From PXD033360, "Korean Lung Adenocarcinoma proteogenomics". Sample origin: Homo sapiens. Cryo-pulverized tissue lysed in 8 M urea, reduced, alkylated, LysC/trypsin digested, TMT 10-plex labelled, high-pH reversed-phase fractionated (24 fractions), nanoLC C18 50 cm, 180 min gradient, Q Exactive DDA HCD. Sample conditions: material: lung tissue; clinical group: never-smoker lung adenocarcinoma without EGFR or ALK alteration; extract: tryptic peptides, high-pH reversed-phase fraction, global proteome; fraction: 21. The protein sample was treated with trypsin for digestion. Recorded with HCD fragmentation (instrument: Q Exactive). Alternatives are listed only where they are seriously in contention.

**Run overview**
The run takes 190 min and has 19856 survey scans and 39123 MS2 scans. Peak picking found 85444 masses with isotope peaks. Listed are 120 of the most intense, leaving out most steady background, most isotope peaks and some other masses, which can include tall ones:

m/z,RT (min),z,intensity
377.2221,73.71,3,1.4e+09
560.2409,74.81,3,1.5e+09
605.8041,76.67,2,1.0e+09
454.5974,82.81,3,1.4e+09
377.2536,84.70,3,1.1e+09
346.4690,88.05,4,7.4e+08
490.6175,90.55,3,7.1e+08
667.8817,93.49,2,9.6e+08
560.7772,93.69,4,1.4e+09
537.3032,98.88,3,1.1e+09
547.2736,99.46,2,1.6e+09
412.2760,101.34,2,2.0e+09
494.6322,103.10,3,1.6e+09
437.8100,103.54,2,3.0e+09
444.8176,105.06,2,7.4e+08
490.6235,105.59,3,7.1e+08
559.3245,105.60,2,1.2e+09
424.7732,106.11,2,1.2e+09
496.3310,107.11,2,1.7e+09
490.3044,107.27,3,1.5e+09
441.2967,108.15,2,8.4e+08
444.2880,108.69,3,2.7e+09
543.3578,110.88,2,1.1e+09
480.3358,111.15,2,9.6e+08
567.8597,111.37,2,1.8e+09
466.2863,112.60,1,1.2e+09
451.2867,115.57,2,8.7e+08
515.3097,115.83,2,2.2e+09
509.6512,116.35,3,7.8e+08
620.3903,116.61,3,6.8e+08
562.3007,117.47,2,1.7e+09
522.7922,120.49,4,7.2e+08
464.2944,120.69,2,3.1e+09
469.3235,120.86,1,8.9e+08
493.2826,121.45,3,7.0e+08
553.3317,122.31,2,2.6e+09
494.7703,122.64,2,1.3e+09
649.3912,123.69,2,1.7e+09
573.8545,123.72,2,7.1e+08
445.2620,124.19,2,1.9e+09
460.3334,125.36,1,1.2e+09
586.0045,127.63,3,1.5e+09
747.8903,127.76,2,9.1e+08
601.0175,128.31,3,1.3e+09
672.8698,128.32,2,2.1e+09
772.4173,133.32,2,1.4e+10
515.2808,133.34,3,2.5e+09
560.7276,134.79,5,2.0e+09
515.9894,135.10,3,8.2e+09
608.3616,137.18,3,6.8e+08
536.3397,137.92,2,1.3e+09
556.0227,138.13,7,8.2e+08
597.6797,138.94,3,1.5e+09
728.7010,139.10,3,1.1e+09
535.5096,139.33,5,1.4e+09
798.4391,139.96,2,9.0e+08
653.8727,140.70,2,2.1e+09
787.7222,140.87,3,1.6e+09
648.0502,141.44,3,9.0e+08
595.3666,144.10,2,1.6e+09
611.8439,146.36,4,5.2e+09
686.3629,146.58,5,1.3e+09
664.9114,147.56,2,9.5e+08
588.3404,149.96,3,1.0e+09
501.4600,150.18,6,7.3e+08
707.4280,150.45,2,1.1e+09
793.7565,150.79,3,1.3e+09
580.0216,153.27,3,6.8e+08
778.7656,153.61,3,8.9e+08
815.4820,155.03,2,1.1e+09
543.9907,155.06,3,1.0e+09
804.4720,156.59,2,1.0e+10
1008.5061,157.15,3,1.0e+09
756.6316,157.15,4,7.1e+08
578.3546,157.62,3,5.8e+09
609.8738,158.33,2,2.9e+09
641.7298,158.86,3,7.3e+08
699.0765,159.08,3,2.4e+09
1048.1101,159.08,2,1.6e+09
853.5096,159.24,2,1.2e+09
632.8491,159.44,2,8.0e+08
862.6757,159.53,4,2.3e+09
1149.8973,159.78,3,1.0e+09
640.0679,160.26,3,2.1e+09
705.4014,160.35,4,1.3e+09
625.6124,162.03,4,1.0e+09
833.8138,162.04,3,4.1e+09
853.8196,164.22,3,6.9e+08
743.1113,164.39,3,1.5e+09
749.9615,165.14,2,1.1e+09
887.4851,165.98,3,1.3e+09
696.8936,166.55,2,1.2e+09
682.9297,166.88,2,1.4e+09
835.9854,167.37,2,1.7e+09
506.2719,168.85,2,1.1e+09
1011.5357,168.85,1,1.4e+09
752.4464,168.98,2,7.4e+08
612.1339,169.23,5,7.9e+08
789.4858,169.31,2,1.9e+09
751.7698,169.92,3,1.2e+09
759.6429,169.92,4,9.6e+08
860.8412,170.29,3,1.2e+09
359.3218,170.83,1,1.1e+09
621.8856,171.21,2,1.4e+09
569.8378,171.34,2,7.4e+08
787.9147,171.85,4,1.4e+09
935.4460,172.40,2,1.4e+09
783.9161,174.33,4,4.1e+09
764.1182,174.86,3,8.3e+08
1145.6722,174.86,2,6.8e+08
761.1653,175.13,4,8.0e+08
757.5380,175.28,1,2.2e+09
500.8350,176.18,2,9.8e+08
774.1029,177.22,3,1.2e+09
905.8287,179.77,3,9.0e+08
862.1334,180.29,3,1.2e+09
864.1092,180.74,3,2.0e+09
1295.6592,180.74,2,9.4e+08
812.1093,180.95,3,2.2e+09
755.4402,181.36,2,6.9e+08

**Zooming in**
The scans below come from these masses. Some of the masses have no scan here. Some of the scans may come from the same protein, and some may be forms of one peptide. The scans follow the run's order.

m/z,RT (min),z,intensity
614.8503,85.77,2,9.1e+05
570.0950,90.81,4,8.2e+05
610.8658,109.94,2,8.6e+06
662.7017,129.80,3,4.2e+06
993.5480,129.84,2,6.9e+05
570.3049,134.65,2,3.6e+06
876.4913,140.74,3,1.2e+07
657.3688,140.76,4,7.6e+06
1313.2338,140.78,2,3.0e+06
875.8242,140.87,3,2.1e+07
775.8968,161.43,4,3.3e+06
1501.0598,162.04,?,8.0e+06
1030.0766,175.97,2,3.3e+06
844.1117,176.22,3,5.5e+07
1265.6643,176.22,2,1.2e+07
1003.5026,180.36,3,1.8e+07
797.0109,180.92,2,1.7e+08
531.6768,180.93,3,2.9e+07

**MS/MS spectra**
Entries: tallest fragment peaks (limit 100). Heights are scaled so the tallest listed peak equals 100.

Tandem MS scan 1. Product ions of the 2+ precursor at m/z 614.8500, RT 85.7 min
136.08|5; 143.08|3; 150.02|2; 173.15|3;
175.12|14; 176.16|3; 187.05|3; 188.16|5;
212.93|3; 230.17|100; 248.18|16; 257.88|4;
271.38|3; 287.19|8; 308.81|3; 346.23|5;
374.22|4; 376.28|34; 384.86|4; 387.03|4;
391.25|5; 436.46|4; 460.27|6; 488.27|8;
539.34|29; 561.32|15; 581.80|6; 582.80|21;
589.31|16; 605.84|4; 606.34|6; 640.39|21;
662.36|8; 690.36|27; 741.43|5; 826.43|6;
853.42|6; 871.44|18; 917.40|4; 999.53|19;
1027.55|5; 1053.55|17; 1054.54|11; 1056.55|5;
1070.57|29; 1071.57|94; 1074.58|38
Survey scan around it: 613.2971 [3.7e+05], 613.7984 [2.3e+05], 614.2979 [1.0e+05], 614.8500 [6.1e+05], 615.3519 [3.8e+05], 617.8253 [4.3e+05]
Peak assignments:
ion	m/z
y1 +K[TMT6plex]	376.28
y2 +Y	539.34
y3 +T	640.39
y4 +T	741.43
b1 +[TMT6plex]-G	287.19
b2 +S	374.22
b3 +N	488.27
b4 +T	589.31
b5 +T	690.36
b6 +Y	853.42
a2	346.23
a3	460.27
a4	561.32
a5	662.36
prec-H2O²⁺	605.84
prec-NH3²⁺	606.34
immonium Y	136.08
whole tag	230.17
Top candidate: [TMT6plex]-GSNTTYK[TMT6plex] [almost certain, 99%]

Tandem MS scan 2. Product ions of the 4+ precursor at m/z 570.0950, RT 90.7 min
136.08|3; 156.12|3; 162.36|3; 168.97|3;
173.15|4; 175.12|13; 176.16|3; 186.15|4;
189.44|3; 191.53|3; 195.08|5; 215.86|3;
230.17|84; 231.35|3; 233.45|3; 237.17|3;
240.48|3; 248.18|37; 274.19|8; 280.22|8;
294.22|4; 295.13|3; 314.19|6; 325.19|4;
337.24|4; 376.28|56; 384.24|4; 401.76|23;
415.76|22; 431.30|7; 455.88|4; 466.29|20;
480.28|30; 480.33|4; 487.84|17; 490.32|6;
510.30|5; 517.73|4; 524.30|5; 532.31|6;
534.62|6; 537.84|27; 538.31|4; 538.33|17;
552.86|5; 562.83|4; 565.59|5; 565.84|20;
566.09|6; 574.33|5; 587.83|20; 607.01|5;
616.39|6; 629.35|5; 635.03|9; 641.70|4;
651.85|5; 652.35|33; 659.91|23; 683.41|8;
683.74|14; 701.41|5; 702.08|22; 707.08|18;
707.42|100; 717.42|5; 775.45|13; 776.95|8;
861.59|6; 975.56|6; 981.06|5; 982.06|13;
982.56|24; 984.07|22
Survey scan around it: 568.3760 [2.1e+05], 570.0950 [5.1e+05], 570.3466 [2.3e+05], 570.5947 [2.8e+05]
Peak assignments:
ion	m/z
y1 +K[TMT6plex]	376.28
y3 +QK[TMT6plex]	861.59
y3²⁺	431.30
y4²⁺ +I	487.84
y6²⁺ +QE	616.39
y7²⁺ +S	659.91
b1²⁺ +[TMT6plex]-K[TMT6plex]	294.22
b3²⁺ +NE	415.76
b4²⁺ +E	480.28
b6²⁺ +SQ	587.83
b7²⁺ +E	652.35
prec-H2O⁴⁺	565.59
prec-NH3⁴⁺	565.84
whole tag	230.17
prec-NH3⁴⁺ iso1	566.09
Top candidate: [TMT6plex]-K[TMT6plex]NEESQEIQK[TMT6plex]K[TMT6plex] [almost certain, 99%]

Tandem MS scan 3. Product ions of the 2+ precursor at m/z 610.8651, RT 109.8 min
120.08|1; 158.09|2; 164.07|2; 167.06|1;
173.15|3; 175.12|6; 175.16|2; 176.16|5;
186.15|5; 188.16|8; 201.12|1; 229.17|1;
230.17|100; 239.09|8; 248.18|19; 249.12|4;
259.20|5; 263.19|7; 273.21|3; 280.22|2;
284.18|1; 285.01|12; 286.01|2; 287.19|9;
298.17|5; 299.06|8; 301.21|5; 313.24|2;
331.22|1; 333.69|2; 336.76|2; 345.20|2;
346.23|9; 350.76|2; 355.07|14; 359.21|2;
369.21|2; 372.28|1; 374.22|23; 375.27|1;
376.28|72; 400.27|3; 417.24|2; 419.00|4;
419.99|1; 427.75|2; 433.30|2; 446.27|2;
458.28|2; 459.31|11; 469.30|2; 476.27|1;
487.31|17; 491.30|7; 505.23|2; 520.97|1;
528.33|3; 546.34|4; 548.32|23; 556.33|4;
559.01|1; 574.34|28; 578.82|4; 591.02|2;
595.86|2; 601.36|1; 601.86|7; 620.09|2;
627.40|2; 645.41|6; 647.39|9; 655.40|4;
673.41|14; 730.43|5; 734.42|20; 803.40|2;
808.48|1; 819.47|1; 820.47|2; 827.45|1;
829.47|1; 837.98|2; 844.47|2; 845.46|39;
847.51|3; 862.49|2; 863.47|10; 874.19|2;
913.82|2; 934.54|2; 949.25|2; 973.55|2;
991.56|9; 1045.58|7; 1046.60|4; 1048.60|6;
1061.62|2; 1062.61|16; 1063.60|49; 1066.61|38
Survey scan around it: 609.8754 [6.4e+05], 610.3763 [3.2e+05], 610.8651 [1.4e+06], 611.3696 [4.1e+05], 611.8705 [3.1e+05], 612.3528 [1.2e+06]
Peak assignments:
ion	m/z
y1 +K[TMT6plex]	376.28
y2 +D	491.30
y3 +G	548.32
y4 +V	647.39
y5 +S	734.42
y6 +L	847.51
y7 +S	934.54
b1 +[TMT6plex]-G	287.19
b2 +S	374.22
b3 +L	487.31
b4 +S	574.34
b5 +V	673.41
b6 +G	730.43
b7 +D	845.46
b3-H2O	469.30
b4-H2O	556.33
b5-H2O	655.40
b7-H2O	827.45
a1	259.20
a2	346.23
a3	459.31
a4	546.34
a5	645.41
prec-H2O²⁺	601.86
SL internal	201.12
whole tag	230.17
Top candidate: [TMT6plex]-GSLSVGDK[TMT6plex] [almost certain, 99%]

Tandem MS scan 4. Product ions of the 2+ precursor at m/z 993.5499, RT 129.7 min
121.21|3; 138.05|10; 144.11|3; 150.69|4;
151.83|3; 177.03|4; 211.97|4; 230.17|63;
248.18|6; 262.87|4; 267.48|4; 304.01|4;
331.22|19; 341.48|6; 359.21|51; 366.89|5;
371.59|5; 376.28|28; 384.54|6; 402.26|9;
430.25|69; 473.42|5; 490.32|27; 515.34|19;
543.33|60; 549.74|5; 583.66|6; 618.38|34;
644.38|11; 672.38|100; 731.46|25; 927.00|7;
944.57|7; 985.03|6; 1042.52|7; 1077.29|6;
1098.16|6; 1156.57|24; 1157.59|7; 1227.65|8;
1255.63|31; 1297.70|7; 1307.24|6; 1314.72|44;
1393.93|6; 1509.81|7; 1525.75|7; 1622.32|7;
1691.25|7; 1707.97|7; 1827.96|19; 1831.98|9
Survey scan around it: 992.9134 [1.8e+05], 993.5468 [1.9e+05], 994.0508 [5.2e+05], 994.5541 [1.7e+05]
Peak assignments:
ion	m/z
y1 +K[TMT6plex]	376.28
y2 +N	490.32
y3 +Q	618.38
y4 +I	731.46
y6 +NV	944.57
y10	1314.72
b1 +[TMT6plex]-E	359.21
b2 +A	430.25
b3 +L	543.33
b4 +E	672.38
b8	1042.52
b9 +N	1156.57
b10 +V	1255.63
y10-NH3	1297.70
a1	331.22
a2	402.26
a3	515.34
a4	644.38
a10	1227.65
prec-NH3²⁺	985.03
whole tag	230.17
Top candidate: [TMT6plex]-EALEPSGENVIQNK[TMT6plex] [almost certain, 99%]

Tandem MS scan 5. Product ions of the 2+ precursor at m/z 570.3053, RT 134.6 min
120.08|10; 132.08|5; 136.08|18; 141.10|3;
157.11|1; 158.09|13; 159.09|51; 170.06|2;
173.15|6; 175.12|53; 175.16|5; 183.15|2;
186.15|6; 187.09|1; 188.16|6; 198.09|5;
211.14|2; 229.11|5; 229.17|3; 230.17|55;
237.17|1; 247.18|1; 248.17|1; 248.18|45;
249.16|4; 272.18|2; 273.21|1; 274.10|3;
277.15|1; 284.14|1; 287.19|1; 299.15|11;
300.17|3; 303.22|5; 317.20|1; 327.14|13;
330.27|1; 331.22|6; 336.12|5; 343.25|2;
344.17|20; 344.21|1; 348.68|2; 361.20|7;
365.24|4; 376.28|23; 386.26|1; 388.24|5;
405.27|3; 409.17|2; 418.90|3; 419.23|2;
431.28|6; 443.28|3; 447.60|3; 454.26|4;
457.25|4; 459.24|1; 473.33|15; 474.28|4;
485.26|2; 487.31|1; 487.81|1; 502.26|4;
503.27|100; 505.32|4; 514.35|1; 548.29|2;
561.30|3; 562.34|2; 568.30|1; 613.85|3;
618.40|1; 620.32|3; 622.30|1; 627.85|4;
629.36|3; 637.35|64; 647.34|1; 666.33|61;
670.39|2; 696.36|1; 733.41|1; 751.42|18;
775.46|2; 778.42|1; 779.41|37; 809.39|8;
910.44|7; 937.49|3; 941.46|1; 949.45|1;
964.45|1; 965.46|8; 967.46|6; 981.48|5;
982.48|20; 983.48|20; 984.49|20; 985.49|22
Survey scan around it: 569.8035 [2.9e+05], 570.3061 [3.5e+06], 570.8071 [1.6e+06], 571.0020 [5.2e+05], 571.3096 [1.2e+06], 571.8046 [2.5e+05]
Peak assignments:
ion	m/z
y1 +R	175.12
y2 +W	361.20
y3 +L	474.28
y4 +Y	637.35
y6 +GD	809.39
b1 +[TMT6plex]-T	331.22
b2 +G	388.24
b3 +D	503.27
b4 +Y	666.33
b5 +L	779.41
y1-H2O	157.11
y1-NH3	158.09
y2-NH3	344.17
y3-NH3	457.25
y4-NH3	620.32
b3-H2O	485.26
a1	303.22
a5	751.42
prec-H2O²⁺	561.30
YL-CO internal	249.16
LW-CO internal	272.18
YL internal	277.15
LW internal	300.17
GDY internal	336.12
immonium Y	136.08
immonium W	159.09
whole tag	230.17
Top candidate: [TMT6plex]-TGDYLWR [almost certain, 99%]

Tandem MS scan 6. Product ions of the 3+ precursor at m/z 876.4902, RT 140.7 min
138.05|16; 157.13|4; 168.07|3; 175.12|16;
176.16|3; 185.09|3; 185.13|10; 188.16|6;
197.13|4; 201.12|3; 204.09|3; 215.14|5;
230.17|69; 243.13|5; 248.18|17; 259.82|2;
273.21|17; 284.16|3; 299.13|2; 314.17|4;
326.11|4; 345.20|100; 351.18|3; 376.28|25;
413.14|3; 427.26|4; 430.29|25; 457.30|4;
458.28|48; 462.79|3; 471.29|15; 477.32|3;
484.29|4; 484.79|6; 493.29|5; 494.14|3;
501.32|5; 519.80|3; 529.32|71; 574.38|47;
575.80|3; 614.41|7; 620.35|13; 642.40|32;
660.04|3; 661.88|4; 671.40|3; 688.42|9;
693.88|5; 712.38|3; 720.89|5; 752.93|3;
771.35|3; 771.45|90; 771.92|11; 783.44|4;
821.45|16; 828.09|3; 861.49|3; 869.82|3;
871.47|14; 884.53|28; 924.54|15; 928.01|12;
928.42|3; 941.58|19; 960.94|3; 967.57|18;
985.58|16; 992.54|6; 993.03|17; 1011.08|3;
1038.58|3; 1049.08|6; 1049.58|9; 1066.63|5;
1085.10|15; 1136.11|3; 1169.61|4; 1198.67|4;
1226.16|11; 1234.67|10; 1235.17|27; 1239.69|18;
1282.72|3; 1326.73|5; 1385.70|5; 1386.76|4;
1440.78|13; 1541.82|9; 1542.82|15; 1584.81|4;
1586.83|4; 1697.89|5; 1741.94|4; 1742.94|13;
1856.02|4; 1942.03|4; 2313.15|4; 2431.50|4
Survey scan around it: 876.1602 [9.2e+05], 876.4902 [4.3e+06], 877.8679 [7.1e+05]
Peak assignments:
ion	m/z
y1 +K[TMT6plex]	376.28
y2 +T	477.32
y3 +P	574.38
y4 +N	688.42
y6 +PR	941.58
y6²⁺	471.29
y9 +PSN	1239.69
y9²⁺	620.35
y10 +S	1326.73
y11 +N	1440.78
y11²⁺	720.89
y12 +T	1541.82
y14 +TV	1741.94
y14²⁺	871.47
y15²⁺ +I	928.01
y16²⁺ +E	992.54
y17²⁺ +L	1049.08
b1 +[TMT6plex]-D	345.20
b2 +I	458.28
b3 +A	529.32
b4 +L	642.40
b5 +E	771.45
b6 +I	884.53
b7 +T	985.58
b11	1386.76
y4-NH3	671.40
y6-NH3	924.54
y7-NH3	1038.58
y7-NH3²⁺	519.80
y11-NH3²⁺	712.38
b7-H2O	967.57
b8-H2O	1066.63
a2	430.29
a3	501.32
a4	614.41
prec-H2O³⁺	869.82
IA-CO internal	157.13
SP internal	185.09
IA internal	185.13
IT-H2O internal	197.13
TV internal	201.12
IT internal	215.14
LE internal	243.13
NSP internal	299.13
ALE internal	314.17
IALE internal	427.26
whole tag	230.17
y16²⁺ iso1	993.03
y17²⁺ iso1	1049.58
y12 iso1	1542.82
y14 iso1	1742.94
Top candidate: [TMT6plex]-DIALEITVTNSPSNPRNPTK[TMT6plex] isolated at M+2 [almost certain, 99%]

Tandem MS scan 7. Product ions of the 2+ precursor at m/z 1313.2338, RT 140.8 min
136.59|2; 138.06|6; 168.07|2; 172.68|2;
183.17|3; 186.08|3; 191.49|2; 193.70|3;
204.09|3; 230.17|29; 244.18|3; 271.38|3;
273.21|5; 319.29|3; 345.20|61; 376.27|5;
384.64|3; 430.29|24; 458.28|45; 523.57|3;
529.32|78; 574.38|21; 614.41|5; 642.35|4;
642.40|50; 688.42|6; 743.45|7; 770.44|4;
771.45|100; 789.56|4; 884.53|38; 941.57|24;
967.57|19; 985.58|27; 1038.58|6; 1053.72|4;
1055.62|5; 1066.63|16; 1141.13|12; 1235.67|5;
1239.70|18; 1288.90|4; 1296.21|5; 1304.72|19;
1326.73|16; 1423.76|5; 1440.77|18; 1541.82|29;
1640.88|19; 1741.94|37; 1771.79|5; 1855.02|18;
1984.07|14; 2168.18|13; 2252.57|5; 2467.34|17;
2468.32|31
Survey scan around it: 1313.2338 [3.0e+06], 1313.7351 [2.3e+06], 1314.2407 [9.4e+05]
Peak assignments:
ion	m/z
y1 +K[TMT6plex]	376.27
y3 +PT	574.38
y4 +N	688.42
y6 +PR	941.57
y7 +N	1055.62
y9 +PS	1239.70
y10 +S	1326.73
y11 +N	1440.77
y12 +T	1541.82
y13 +V	1640.88
y14 +T	1741.94
y15 +I	1855.02
y16 +E	1984.07
y18 +AL	2168.18
y19²⁺ +I	1141.13
b1 +[TMT6plex]-D	345.20
b2 +I	458.28
b3 +A	529.32
b4 +L	642.40
b5 +E	771.45
b6 +I	884.53
b7 +T	985.58
y7-NH3	1038.58
y11-NH3	1423.76
b7-H2O	967.57
b8-H2O	1066.63
a2	430.29
a4	614.41
a5	743.45
prec-NH3²⁺	1304.72
whole tag	230.17
Top candidate: [TMT6plex]-DIALEITVTNSPSNPRNPTK[TMT6plex] [almost certain, 99%]

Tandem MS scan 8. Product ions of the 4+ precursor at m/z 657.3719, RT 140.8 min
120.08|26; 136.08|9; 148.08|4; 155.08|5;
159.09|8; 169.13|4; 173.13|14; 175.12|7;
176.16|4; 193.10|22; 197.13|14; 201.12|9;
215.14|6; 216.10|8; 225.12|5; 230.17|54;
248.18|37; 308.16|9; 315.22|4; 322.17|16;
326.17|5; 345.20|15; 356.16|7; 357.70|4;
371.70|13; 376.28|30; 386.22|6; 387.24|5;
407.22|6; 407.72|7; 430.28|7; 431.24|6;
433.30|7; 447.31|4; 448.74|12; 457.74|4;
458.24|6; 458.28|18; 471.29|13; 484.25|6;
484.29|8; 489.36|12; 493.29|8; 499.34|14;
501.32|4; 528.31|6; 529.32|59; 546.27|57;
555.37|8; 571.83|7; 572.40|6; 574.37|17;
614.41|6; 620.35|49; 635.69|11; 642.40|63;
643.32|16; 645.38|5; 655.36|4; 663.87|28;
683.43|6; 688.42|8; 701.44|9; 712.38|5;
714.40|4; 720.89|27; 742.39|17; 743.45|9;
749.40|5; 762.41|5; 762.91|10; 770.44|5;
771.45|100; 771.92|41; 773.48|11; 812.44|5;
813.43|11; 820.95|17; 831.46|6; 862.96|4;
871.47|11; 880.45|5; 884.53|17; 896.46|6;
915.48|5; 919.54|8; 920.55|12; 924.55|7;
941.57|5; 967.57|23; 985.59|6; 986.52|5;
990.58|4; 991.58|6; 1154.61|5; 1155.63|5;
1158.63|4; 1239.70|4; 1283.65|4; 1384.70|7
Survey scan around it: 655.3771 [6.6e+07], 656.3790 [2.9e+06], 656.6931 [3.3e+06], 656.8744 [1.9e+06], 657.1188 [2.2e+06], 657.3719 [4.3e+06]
Peak assignments:
ion	m/z
y1 +K[TMT6plex]	376.28
y3 +PT	574.37
y4 +N	688.42
y6 +PR	941.57
y6²⁺	471.29
y7²⁺ +N	528.31
y8²⁺ +S	571.83
y9 +P	1239.70
y9²⁺	620.35
y10²⁺ +S	663.87
y11²⁺ +N	720.89
y13²⁺ +VT	820.95
y14²⁺ +T	871.47
b1 +[TMT6plex]-D	345.20
b2 +I	458.28
b3 +A	529.32
b4 +L	642.40
b5 +E	771.45
b6 +I	884.53
y6-NH3	924.55
y10-NH3²⁺	655.36
y11-NH3²⁺	712.38
y12-H2O²⁺	762.41
y12-NH3²⁺	762.91
y13-NH3²⁺	812.44
y14-NH3²⁺	862.96
b7-H2O	967.57
a2	430.28
a3	501.32
a4	614.41
a5	743.45
TV-CO internal	173.13
IT-H2O internal	197.13
TV internal	201.12
IT internal	215.14
TN internal	216.10
whole tag	230.17
Top candidate: [TMT6plex]-DIALEITVTNSPSNPRNPTK[TMT6plex] isolated at M+1 [almost certain, 99%]

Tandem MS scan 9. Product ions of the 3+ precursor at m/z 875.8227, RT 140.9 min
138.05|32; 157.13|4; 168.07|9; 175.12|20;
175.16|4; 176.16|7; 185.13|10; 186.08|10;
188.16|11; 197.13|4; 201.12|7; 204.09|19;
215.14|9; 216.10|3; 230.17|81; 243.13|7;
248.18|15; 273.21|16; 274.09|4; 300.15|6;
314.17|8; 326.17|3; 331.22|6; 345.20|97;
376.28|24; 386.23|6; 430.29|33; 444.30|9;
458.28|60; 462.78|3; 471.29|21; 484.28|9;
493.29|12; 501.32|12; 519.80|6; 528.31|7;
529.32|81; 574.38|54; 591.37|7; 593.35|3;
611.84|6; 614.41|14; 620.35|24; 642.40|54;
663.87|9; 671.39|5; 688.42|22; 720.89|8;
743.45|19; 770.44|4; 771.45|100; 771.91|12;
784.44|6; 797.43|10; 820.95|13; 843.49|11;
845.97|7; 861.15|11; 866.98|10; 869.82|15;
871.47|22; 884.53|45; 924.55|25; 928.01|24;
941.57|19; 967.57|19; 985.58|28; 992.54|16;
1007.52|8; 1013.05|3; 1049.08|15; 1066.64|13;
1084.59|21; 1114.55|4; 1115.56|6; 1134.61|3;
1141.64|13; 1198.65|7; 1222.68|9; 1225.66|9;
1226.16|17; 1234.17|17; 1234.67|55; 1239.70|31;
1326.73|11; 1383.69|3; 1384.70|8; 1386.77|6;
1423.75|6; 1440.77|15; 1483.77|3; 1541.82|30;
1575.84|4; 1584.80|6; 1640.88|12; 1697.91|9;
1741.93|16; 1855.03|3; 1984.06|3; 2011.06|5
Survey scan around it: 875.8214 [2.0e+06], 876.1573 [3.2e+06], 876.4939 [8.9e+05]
Same neutral mass as scan 7, at another charge and at about the same time. The peaks in common include scan 7's y9, y10, y11, y12, y13, y14, y15 and y16.
Peak assignments:
ion	m/z
y1 +K[TMT6plex]	376.28
y3 +PT	574.38
y4 +N	688.42
y6 +PR	941.57
y6²⁺	471.29
y7²⁺ +N	528.31
y9 +PS	1239.70
y9²⁺	620.35
y10 +S	1326.73
y10²⁺	663.87
y11 +N	1440.77
y11²⁺	720.89
y12 +T	1541.82
y13 +V	1640.88
y13²⁺	820.95
y14 +T	1741.93
y14²⁺	871.47
y15 +I	1855.03
y15²⁺	928.01
y16 +E	1984.06
y16²⁺	992.54
y17²⁺ +L	1049.08
y18²⁺ +A	1084.59
b1 +[TMT6plex]-D	345.20
b2 +I	458.28
b3 +A	529.32
b4 +L	642.40
b5 +E	771.45
b6 +I	884.53
b7 +T	985.58
b11	1386.77
y4-NH3	671.39
y6-NH3	924.55
y6-NH3²⁺	462.78
y7-NH3²⁺	519.80
y9-NH3	1222.68
y9-NH3²⁺	611.84
y11-NH3	1423.75
b7-H2O	967.57
b8-H2O	1066.64
a2	430.29
a3	501.32
a4	614.41
a5	743.45
prec-H2O³⁺	869.82
IA-CO internal	157.13
IA internal	185.13
IT-H2O internal	197.13
TV internal	201.12
IT internal	215.14
TN internal	216.10
LE internal	243.13
ALE internal	314.17
whole tag	230.17
Top candidate: [TMT6plex]-DIALEITVTNSPSNPRNPTK[TMT6plex] [almost certain, 99%]

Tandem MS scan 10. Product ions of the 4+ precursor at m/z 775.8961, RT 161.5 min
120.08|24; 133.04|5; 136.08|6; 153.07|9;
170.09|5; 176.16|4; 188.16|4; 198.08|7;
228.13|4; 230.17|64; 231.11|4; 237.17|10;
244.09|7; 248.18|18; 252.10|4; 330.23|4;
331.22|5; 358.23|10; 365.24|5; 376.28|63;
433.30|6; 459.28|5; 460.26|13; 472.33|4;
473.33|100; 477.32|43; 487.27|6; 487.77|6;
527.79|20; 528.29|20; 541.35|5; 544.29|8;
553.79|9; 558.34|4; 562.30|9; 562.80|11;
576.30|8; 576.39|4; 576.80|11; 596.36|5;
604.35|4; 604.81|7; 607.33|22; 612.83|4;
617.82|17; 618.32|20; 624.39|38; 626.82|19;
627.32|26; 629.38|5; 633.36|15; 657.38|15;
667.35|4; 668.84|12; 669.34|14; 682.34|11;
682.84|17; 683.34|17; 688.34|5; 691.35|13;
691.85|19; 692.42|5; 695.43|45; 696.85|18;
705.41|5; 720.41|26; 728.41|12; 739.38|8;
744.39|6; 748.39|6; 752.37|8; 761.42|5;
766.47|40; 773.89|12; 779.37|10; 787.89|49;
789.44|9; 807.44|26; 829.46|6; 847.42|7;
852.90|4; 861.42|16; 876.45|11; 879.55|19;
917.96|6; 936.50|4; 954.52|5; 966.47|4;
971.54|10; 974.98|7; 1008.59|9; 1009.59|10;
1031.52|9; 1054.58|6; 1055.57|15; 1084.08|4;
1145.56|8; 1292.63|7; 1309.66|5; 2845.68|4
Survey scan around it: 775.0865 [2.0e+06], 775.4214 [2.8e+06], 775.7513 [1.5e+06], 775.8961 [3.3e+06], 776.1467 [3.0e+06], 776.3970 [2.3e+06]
Peak assignments:
ion	m/z
y1 +K[TMT6plex]	376.28
y2 +P	473.33
y2²⁺	237.17
y3 +C[Carbamidomethyl]	633.36
y4 +Q	761.42
y5 +D	876.45
b1 +[TMT6plex]-Q	358.23
b2 +E	487.27
b3 +G	544.29
b4 +I	657.38
b5 +A	728.41
b6 +T	829.46
b8 +SD	1031.52
b9 +N	1145.56
b10 +F	1292.63
y4-NH3	744.39
a1	330.23
a2	459.28
a4	629.38
immonium F	120.08
immonium C(cam)	133.04
whole tag	230.17
Top candidate: [TMT6plex]-QEGIATSDNFM[Oxidation]QAFLNVLDQC[Carbamidomethyl]PK[TMT6plex] [almost certain, 99%]

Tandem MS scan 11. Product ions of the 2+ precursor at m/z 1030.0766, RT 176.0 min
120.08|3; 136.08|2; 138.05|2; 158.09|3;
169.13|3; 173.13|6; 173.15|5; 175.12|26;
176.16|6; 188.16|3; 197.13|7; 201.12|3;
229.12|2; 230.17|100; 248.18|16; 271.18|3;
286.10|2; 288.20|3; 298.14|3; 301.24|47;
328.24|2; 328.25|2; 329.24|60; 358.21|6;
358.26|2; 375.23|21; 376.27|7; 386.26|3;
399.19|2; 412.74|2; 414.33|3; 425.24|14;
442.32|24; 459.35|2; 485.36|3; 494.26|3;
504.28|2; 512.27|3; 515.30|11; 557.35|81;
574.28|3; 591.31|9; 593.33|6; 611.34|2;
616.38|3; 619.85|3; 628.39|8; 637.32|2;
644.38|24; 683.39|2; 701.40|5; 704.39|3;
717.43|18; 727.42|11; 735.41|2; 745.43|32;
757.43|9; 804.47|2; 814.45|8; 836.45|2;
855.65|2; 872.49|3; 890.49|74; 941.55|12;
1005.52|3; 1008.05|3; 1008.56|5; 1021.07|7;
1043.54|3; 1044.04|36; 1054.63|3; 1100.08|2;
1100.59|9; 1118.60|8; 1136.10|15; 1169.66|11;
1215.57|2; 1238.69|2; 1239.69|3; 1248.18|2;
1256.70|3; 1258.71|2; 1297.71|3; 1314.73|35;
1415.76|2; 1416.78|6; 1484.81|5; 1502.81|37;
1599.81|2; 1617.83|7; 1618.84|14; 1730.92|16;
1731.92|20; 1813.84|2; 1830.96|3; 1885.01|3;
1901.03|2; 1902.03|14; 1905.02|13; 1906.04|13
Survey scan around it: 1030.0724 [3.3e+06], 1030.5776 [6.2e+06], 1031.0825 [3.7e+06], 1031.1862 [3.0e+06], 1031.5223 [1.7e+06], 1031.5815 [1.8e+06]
Peak assignments:
ion	m/z
y1 +R	175.12
y2 +L	288.20
y3 +S	375.23
y4 +E	504.28
y5 +S	591.31
y6 +L	704.39
y8 +SV	890.49
y9 +D	1005.52
y10 +L	1118.60
y12 +PV	1314.73
y13 +T	1415.76
y14 +S	1502.81
y15 +D	1617.83
y16 +L	1730.92
b1 +[TMT6plex]-V	329.24
b2 +L	442.32
b3 +D	557.35
b4 +S	644.38
b5 +T	745.43
b7 +PV	941.55
b8 +L	1054.63
b9 +D	1169.66
b10 +S	1256.70
y1-NH3	158.09
y2-NH3	271.18
y3-NH3	358.21
y5-NH3	574.28
y8-H2O	872.49
y9-H2O²⁺	494.26
y10-H2O	1100.59
y12-NH3	1297.71
y14-H2O	1484.81
y15-H2O	1599.81
b5-H2O	727.42
b10-H2O	1238.69
a1	301.24
a2	414.33
a4	616.38
a5	717.43
prec-H2O²⁺	1021.07
PV-CO internal	169.13
LS-CO internal	173.13
PV internal	197.13
LS internal	201.12
LD internal	229.12
PVLD internal	425.24
PVLDS internal	512.27
PVLDSV internal	611.34
whole tag	230.17
b10-H2O iso1	1239.69
y16 iso1	1731.92
Top candidate: [TMT6plex]-VLDSTPVLDSVLSESLR [almost certain, 99%]

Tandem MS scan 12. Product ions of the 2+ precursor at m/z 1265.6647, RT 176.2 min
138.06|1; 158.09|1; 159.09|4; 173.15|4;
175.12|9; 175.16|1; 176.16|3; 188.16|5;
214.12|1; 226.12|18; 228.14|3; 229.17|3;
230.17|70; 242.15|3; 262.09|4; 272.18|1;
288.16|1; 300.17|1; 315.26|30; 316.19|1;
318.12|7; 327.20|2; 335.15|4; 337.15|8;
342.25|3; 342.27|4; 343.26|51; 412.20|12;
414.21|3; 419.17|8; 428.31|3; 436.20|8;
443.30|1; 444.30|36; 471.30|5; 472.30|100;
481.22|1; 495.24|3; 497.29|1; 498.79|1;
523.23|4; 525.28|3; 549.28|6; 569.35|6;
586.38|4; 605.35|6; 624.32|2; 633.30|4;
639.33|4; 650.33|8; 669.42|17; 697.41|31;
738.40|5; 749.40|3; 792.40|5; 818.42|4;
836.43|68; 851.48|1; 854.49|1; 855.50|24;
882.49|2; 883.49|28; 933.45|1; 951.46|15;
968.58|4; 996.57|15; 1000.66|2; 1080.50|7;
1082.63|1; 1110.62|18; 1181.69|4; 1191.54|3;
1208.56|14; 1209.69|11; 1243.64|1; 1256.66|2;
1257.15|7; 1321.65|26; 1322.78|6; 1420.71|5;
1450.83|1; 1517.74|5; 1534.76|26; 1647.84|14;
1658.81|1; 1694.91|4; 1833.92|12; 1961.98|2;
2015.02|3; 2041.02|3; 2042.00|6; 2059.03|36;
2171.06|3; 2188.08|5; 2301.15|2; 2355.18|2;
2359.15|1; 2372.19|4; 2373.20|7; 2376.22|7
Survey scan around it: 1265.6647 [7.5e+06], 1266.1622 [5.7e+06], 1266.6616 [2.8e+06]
Peak assignments:
ion	m/z
y1 +R	175.12
y2 +C[Carbamidomethyl]	335.15
y3 +T	436.20
y4 +L	549.28
y5 +T	650.33
y6 +V	749.40
y7 +S	836.43
y8 +D	951.46
y9 +E	1080.50
y10 +Q	1208.56
y11 +L	1321.65
y12 +V	1420.71
y13 +N	1534.76
y14 +I	1647.84
y15 +W	1833.92
y16 +Q	1961.98
y17 +P	2059.03
y18 +E	2188.08
b1 +[TMT6plex]-L	343.26
b2 +E	472.30
b3 +P	569.35
b4 +Q	697.41
b5 +W	883.49
b6 +I	996.57
b7 +N	1110.62
b8 +V	1209.69
b10 +LQ	1450.83
b12 +ED	1694.91
y1-NH3	158.09
y2-NH3	318.12
y3-NH3	419.17
y5-NH3	633.30
y7-H2O	818.42
y8-H2O	933.45
y10-NH3	1191.54
y13-NH3	1517.74
y17-H2O	2041.02
y17-NH3	2042.00
y18-NH3	2171.06
a1	315.26
a2	444.30
a4	669.42
a5	855.50
a6	968.58
a7	1082.63
a8	1181.69
prec-H2O²⁺	1256.66
prec-NH3²⁺	1257.15
NV internal	214.12
PQ internal	226.12
IN internal	228.14
LQ internal	242.15
TC[Carbamidomethyl] internal	262.09
WI-CO internal	272.18
SVT internal	288.16
WI internal	300.17
TLT internal	316.19
INV internal	327.20
PQW internal	412.20
WIN internal	414.21
PQWI internal	525.28
PQWIN internal	639.33
PQWINV internal	738.40
immonium W	159.09
whole tag	230.17
Top candidate: [TMT6plex]-LEPQWINVLQEDSVTLTC[Carbamidomethyl]R [almost certain, 99%]

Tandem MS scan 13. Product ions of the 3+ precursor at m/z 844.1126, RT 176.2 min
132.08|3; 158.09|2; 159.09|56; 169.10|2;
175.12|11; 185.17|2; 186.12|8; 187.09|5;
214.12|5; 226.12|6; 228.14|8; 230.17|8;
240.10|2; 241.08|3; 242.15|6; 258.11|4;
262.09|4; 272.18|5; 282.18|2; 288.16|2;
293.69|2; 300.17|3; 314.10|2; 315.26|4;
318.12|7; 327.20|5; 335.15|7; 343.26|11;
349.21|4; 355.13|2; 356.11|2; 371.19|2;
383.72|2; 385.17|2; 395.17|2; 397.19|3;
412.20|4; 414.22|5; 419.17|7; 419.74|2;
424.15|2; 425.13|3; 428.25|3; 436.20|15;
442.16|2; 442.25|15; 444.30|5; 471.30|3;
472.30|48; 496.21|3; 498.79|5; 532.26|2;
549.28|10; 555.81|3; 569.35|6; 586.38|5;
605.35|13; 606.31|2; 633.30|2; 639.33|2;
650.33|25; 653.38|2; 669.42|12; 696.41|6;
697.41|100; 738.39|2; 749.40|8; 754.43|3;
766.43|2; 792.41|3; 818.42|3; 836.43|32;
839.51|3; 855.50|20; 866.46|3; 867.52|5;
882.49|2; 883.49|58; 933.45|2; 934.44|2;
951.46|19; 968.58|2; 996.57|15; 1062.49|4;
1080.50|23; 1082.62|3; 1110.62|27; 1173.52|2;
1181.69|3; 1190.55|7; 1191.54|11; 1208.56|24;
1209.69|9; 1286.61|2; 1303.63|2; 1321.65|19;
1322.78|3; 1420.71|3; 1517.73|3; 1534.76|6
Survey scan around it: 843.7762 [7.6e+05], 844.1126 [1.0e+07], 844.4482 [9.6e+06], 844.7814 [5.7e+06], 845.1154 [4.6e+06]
The same neutral mass as scan 12, at another charge and at about the same time. Shared peaks include scan 12's y6, y7, y8, y9, y10, y11, y12 and y13.
Peak assignments:
ion	m/z
y1 +R	175.12
y2 +C[Carbamidomethyl]	335.15
y3 +T	436.20
y4 +L	549.28
y5 +T	650.33
y6 +V	749.40
y7 +S	836.43
y8 +D	951.46
y9 +E	1080.50
y10 +Q	1208.56
y11 +L	1321.65
y12 +V	1420.71
y13 +N	1534.76
b1 +[TMT6plex]-L	343.26
b2 +E	472.30
b3 +P	569.35
b4 +Q	697.41
b5 +W	883.49
b6 +I	996.57
b7 +N	1110.62
b8 +V	1209.69
b9 +L	1322.78
y1-NH3	158.09
y2-NH3	318.12
y3-NH3	419.17
y4-NH3	532.26
y5-NH3	633.30
y7-H2O	818.42
y8-H2O	933.45
y8-NH3	934.44
y9-H2O	1062.49
y10-H2O	1190.55
y10-NH3	1191.54
y11-H2O	1303.63
y13-NH3	1517.73
b5-NH3	866.46
a1	315.26
a2	444.30
a4	669.42
a5	855.50
a6	968.58
a7	1082.62
a8	1181.69
NV-CO internal	186.12
NV internal	214.12
PQ internal	226.12
IN internal	228.14
QE-H2O internal	240.10
LQ internal	242.15
QE internal	258.11
TC[Carbamidomethyl] internal	262.09
WI-CO internal	272.18
SVT internal	288.16
WI internal	300.17
INV internal	327.20
LQE internal	371.19
PQW internal	412.20
WIN internal	414.22
PQWIN internal	639.33
PQWINV internal	738.39
immonium W	159.09
whole tag	230.17
Top candidate: [TMT6plex]-LEPQWINVLQEDSVTLTC[Carbamidomethyl]R [almost certain, 99%]

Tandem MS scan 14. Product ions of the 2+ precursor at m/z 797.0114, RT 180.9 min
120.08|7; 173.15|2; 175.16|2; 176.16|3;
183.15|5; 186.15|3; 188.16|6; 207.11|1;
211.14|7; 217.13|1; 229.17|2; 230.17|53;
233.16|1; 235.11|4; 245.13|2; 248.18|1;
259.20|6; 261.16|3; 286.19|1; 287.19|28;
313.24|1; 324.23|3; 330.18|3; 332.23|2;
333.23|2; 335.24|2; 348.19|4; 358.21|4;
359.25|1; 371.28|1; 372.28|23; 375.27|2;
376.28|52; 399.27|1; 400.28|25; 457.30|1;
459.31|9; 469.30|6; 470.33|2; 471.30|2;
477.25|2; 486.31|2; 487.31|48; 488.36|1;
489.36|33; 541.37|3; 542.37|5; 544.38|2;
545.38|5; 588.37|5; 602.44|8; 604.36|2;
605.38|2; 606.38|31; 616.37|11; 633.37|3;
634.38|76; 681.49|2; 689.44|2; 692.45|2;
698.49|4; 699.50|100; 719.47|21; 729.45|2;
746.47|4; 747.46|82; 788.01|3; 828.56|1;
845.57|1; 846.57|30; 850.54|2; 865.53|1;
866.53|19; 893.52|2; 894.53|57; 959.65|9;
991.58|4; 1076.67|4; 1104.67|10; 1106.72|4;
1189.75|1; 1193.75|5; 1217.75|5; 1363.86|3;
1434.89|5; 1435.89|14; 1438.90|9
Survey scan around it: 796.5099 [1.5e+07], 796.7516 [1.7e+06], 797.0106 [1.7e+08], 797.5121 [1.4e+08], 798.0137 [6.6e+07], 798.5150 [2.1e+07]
Peak assignments:
ion	m/z
y1 +K[TMT6plex]	376.28
y2 +L	489.36
y3 +L	602.44
y4 +P	699.50
y5 +F	846.57
y6 +L	959.65
y7 +F	1106.72
y8 +S	1193.75
b1 +[TMT6plex]-G	287.19
b2 +L	400.28
b3 +S	487.31
b4 +F	634.38
b5 +L	747.46
b6 +F	894.53
b7 +P	991.58
b8 +L	1104.67
b9 +L	1217.75
y1-NH3	359.25
y4-H2O	681.49
y8-H2O²⁺	588.37
b3-H2O	469.30
b4-H2O	616.37
b5-H2O	729.45
a1	259.20
a2	372.28
a3	459.31
a4	606.38
a5	719.47
a6	866.53
a8	1076.67
a9	1189.75
prec-H2O²⁺	788.01
PL-CO internal	183.15
SF-CO internal	207.11
PL internal	211.14
FP-CO internal	217.13
FL-CO internal	233.16
SF internal	235.11
FP internal	245.13
FL internal	261.16
PLL internal	324.23
LSF-H2O internal	330.18
LSF internal	348.19
LFP internal	358.21
LFPL internal	471.30
immonium F	120.08
whole tag	230.17
Top candidate: [TMT6plex]-GLSFLFPLLK[TMT6plex] [almost certain, 99%]

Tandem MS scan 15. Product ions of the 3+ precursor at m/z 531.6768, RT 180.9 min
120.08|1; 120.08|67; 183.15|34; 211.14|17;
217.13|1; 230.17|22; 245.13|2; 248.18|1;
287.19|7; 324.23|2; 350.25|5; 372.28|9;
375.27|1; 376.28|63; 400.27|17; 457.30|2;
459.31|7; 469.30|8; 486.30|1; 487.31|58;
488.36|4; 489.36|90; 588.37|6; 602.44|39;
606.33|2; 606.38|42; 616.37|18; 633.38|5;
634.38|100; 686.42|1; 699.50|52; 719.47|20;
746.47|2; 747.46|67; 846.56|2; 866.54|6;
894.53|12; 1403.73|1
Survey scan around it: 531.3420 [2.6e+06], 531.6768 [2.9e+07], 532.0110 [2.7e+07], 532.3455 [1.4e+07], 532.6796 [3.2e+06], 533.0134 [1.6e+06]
Same neutral mass as scan 14, at another charge and at about the same time. The peaks in common include that scan's b4, b5, b6, y1, y2, y3, y4 and y5.
Peak assignments:
ion	m/z
y1 +K[TMT6plex]	376.28
y2 +L	489.36
y3 +L	602.44
y4 +P	699.50
y4²⁺	350.25
y5 +F	846.56
b1 +[TMT6plex]-G	287.19
b2 +L	400.27
b3 +S	487.31
b4 +F	634.38
b5 +L	747.46
b6 +F	894.53
y8-H2O²⁺	588.37
b3-H2O	469.30
b4-H2O	616.37
a2	372.28
a3	459.31
a4	606.38
a5	719.47
a6	866.54
PL-CO internal	183.15
PL internal	211.14
FP-CO internal	217.13
FP internal	245.13
PLL internal	324.23
immonium F	120.08
whole tag	230.17
Top candidate: [TMT6plex]-GLSFLFPLLK[TMT6plex] [almost certain, 99%]

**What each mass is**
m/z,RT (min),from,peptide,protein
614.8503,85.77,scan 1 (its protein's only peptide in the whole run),[TMT6plex]-GSNTTYK[TMT6plex],AAMDC (rests on one peptide)
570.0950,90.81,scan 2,[TMT6plex]-K[TMT6plex]NEESQEIQK[TMT6plex]K[TMT6plex],ROCK2
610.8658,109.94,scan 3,[TMT6plex]-GSLSVGDK[TMT6plex],PTGIS
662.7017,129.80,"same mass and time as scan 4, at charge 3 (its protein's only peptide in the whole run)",[TMT6plex]-EALEPSGENVIQNK[TMT6plex],ERLIN1 (rests on one peptide)
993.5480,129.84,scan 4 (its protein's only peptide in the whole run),[TMT6plex]-EALEPSGENVIQNK[TMT6plex],ERLIN1 (rests on one peptide)
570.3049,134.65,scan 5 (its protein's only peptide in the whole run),[TMT6plex]-TGDYLWR,WNT2 (rests on one peptide)
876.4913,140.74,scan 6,[TMT6plex]-DIALEITVTNSPSNPRNPTK[TMT6plex] isolated at M+2,ITGA6
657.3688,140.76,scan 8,[TMT6plex]-DIALEITVTNSPSNPRNPTK[TMT6plex] isolated at M+1,ITGA6
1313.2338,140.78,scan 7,[TMT6plex]-DIALEITVTNSPSNPRNPTK[TMT6plex],ITGA6
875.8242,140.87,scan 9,[TMT6plex]-DIALEITVTNSPSNPRNPTK[TMT6plex],ITGA6
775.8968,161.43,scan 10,[TMT6plex]-QEGIATSDNFM[Oxidation]QAFLNVLDQC[Carbamidomethyl]PK[TMT6plex],EIF4G2
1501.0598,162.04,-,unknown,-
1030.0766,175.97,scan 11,[TMT6plex]-VLDSTPVLDSVLSESLR,PTGIS
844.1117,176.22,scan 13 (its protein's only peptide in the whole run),[TMT6plex]-LEPQWINVLQEDSVTLTC[Carbamidomethyl]R,FCGR2B (or a close relative) (rests on one peptide)
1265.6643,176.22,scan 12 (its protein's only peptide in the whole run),[TMT6plex]-LEPQWINVLQEDSVTLTC[Carbamidomethyl]R,FCGR2B (or a close relative) (rests on one peptide)
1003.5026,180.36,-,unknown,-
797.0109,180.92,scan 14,[TMT6plex]-GLSFLFPLLK[TMT6plex],EIF4G2
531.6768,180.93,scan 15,[TMT6plex]-GLSFLFPLLK[TMT6plex],EIF4G2

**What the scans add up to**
- Scans 3 and 11: 2 peptides of Prostacyclin synthase (PTGIS, Q16647). These scans cover residues 220-227 and 334-350 of its 500 residues.
- Scans 10, 14 and 15: 2 peptides of Eukaryotic translation initiation factor 4 gamma 2 (EIF4G2, P78344). These scans cover residues 609-631 and 723-732 of its 907 residues.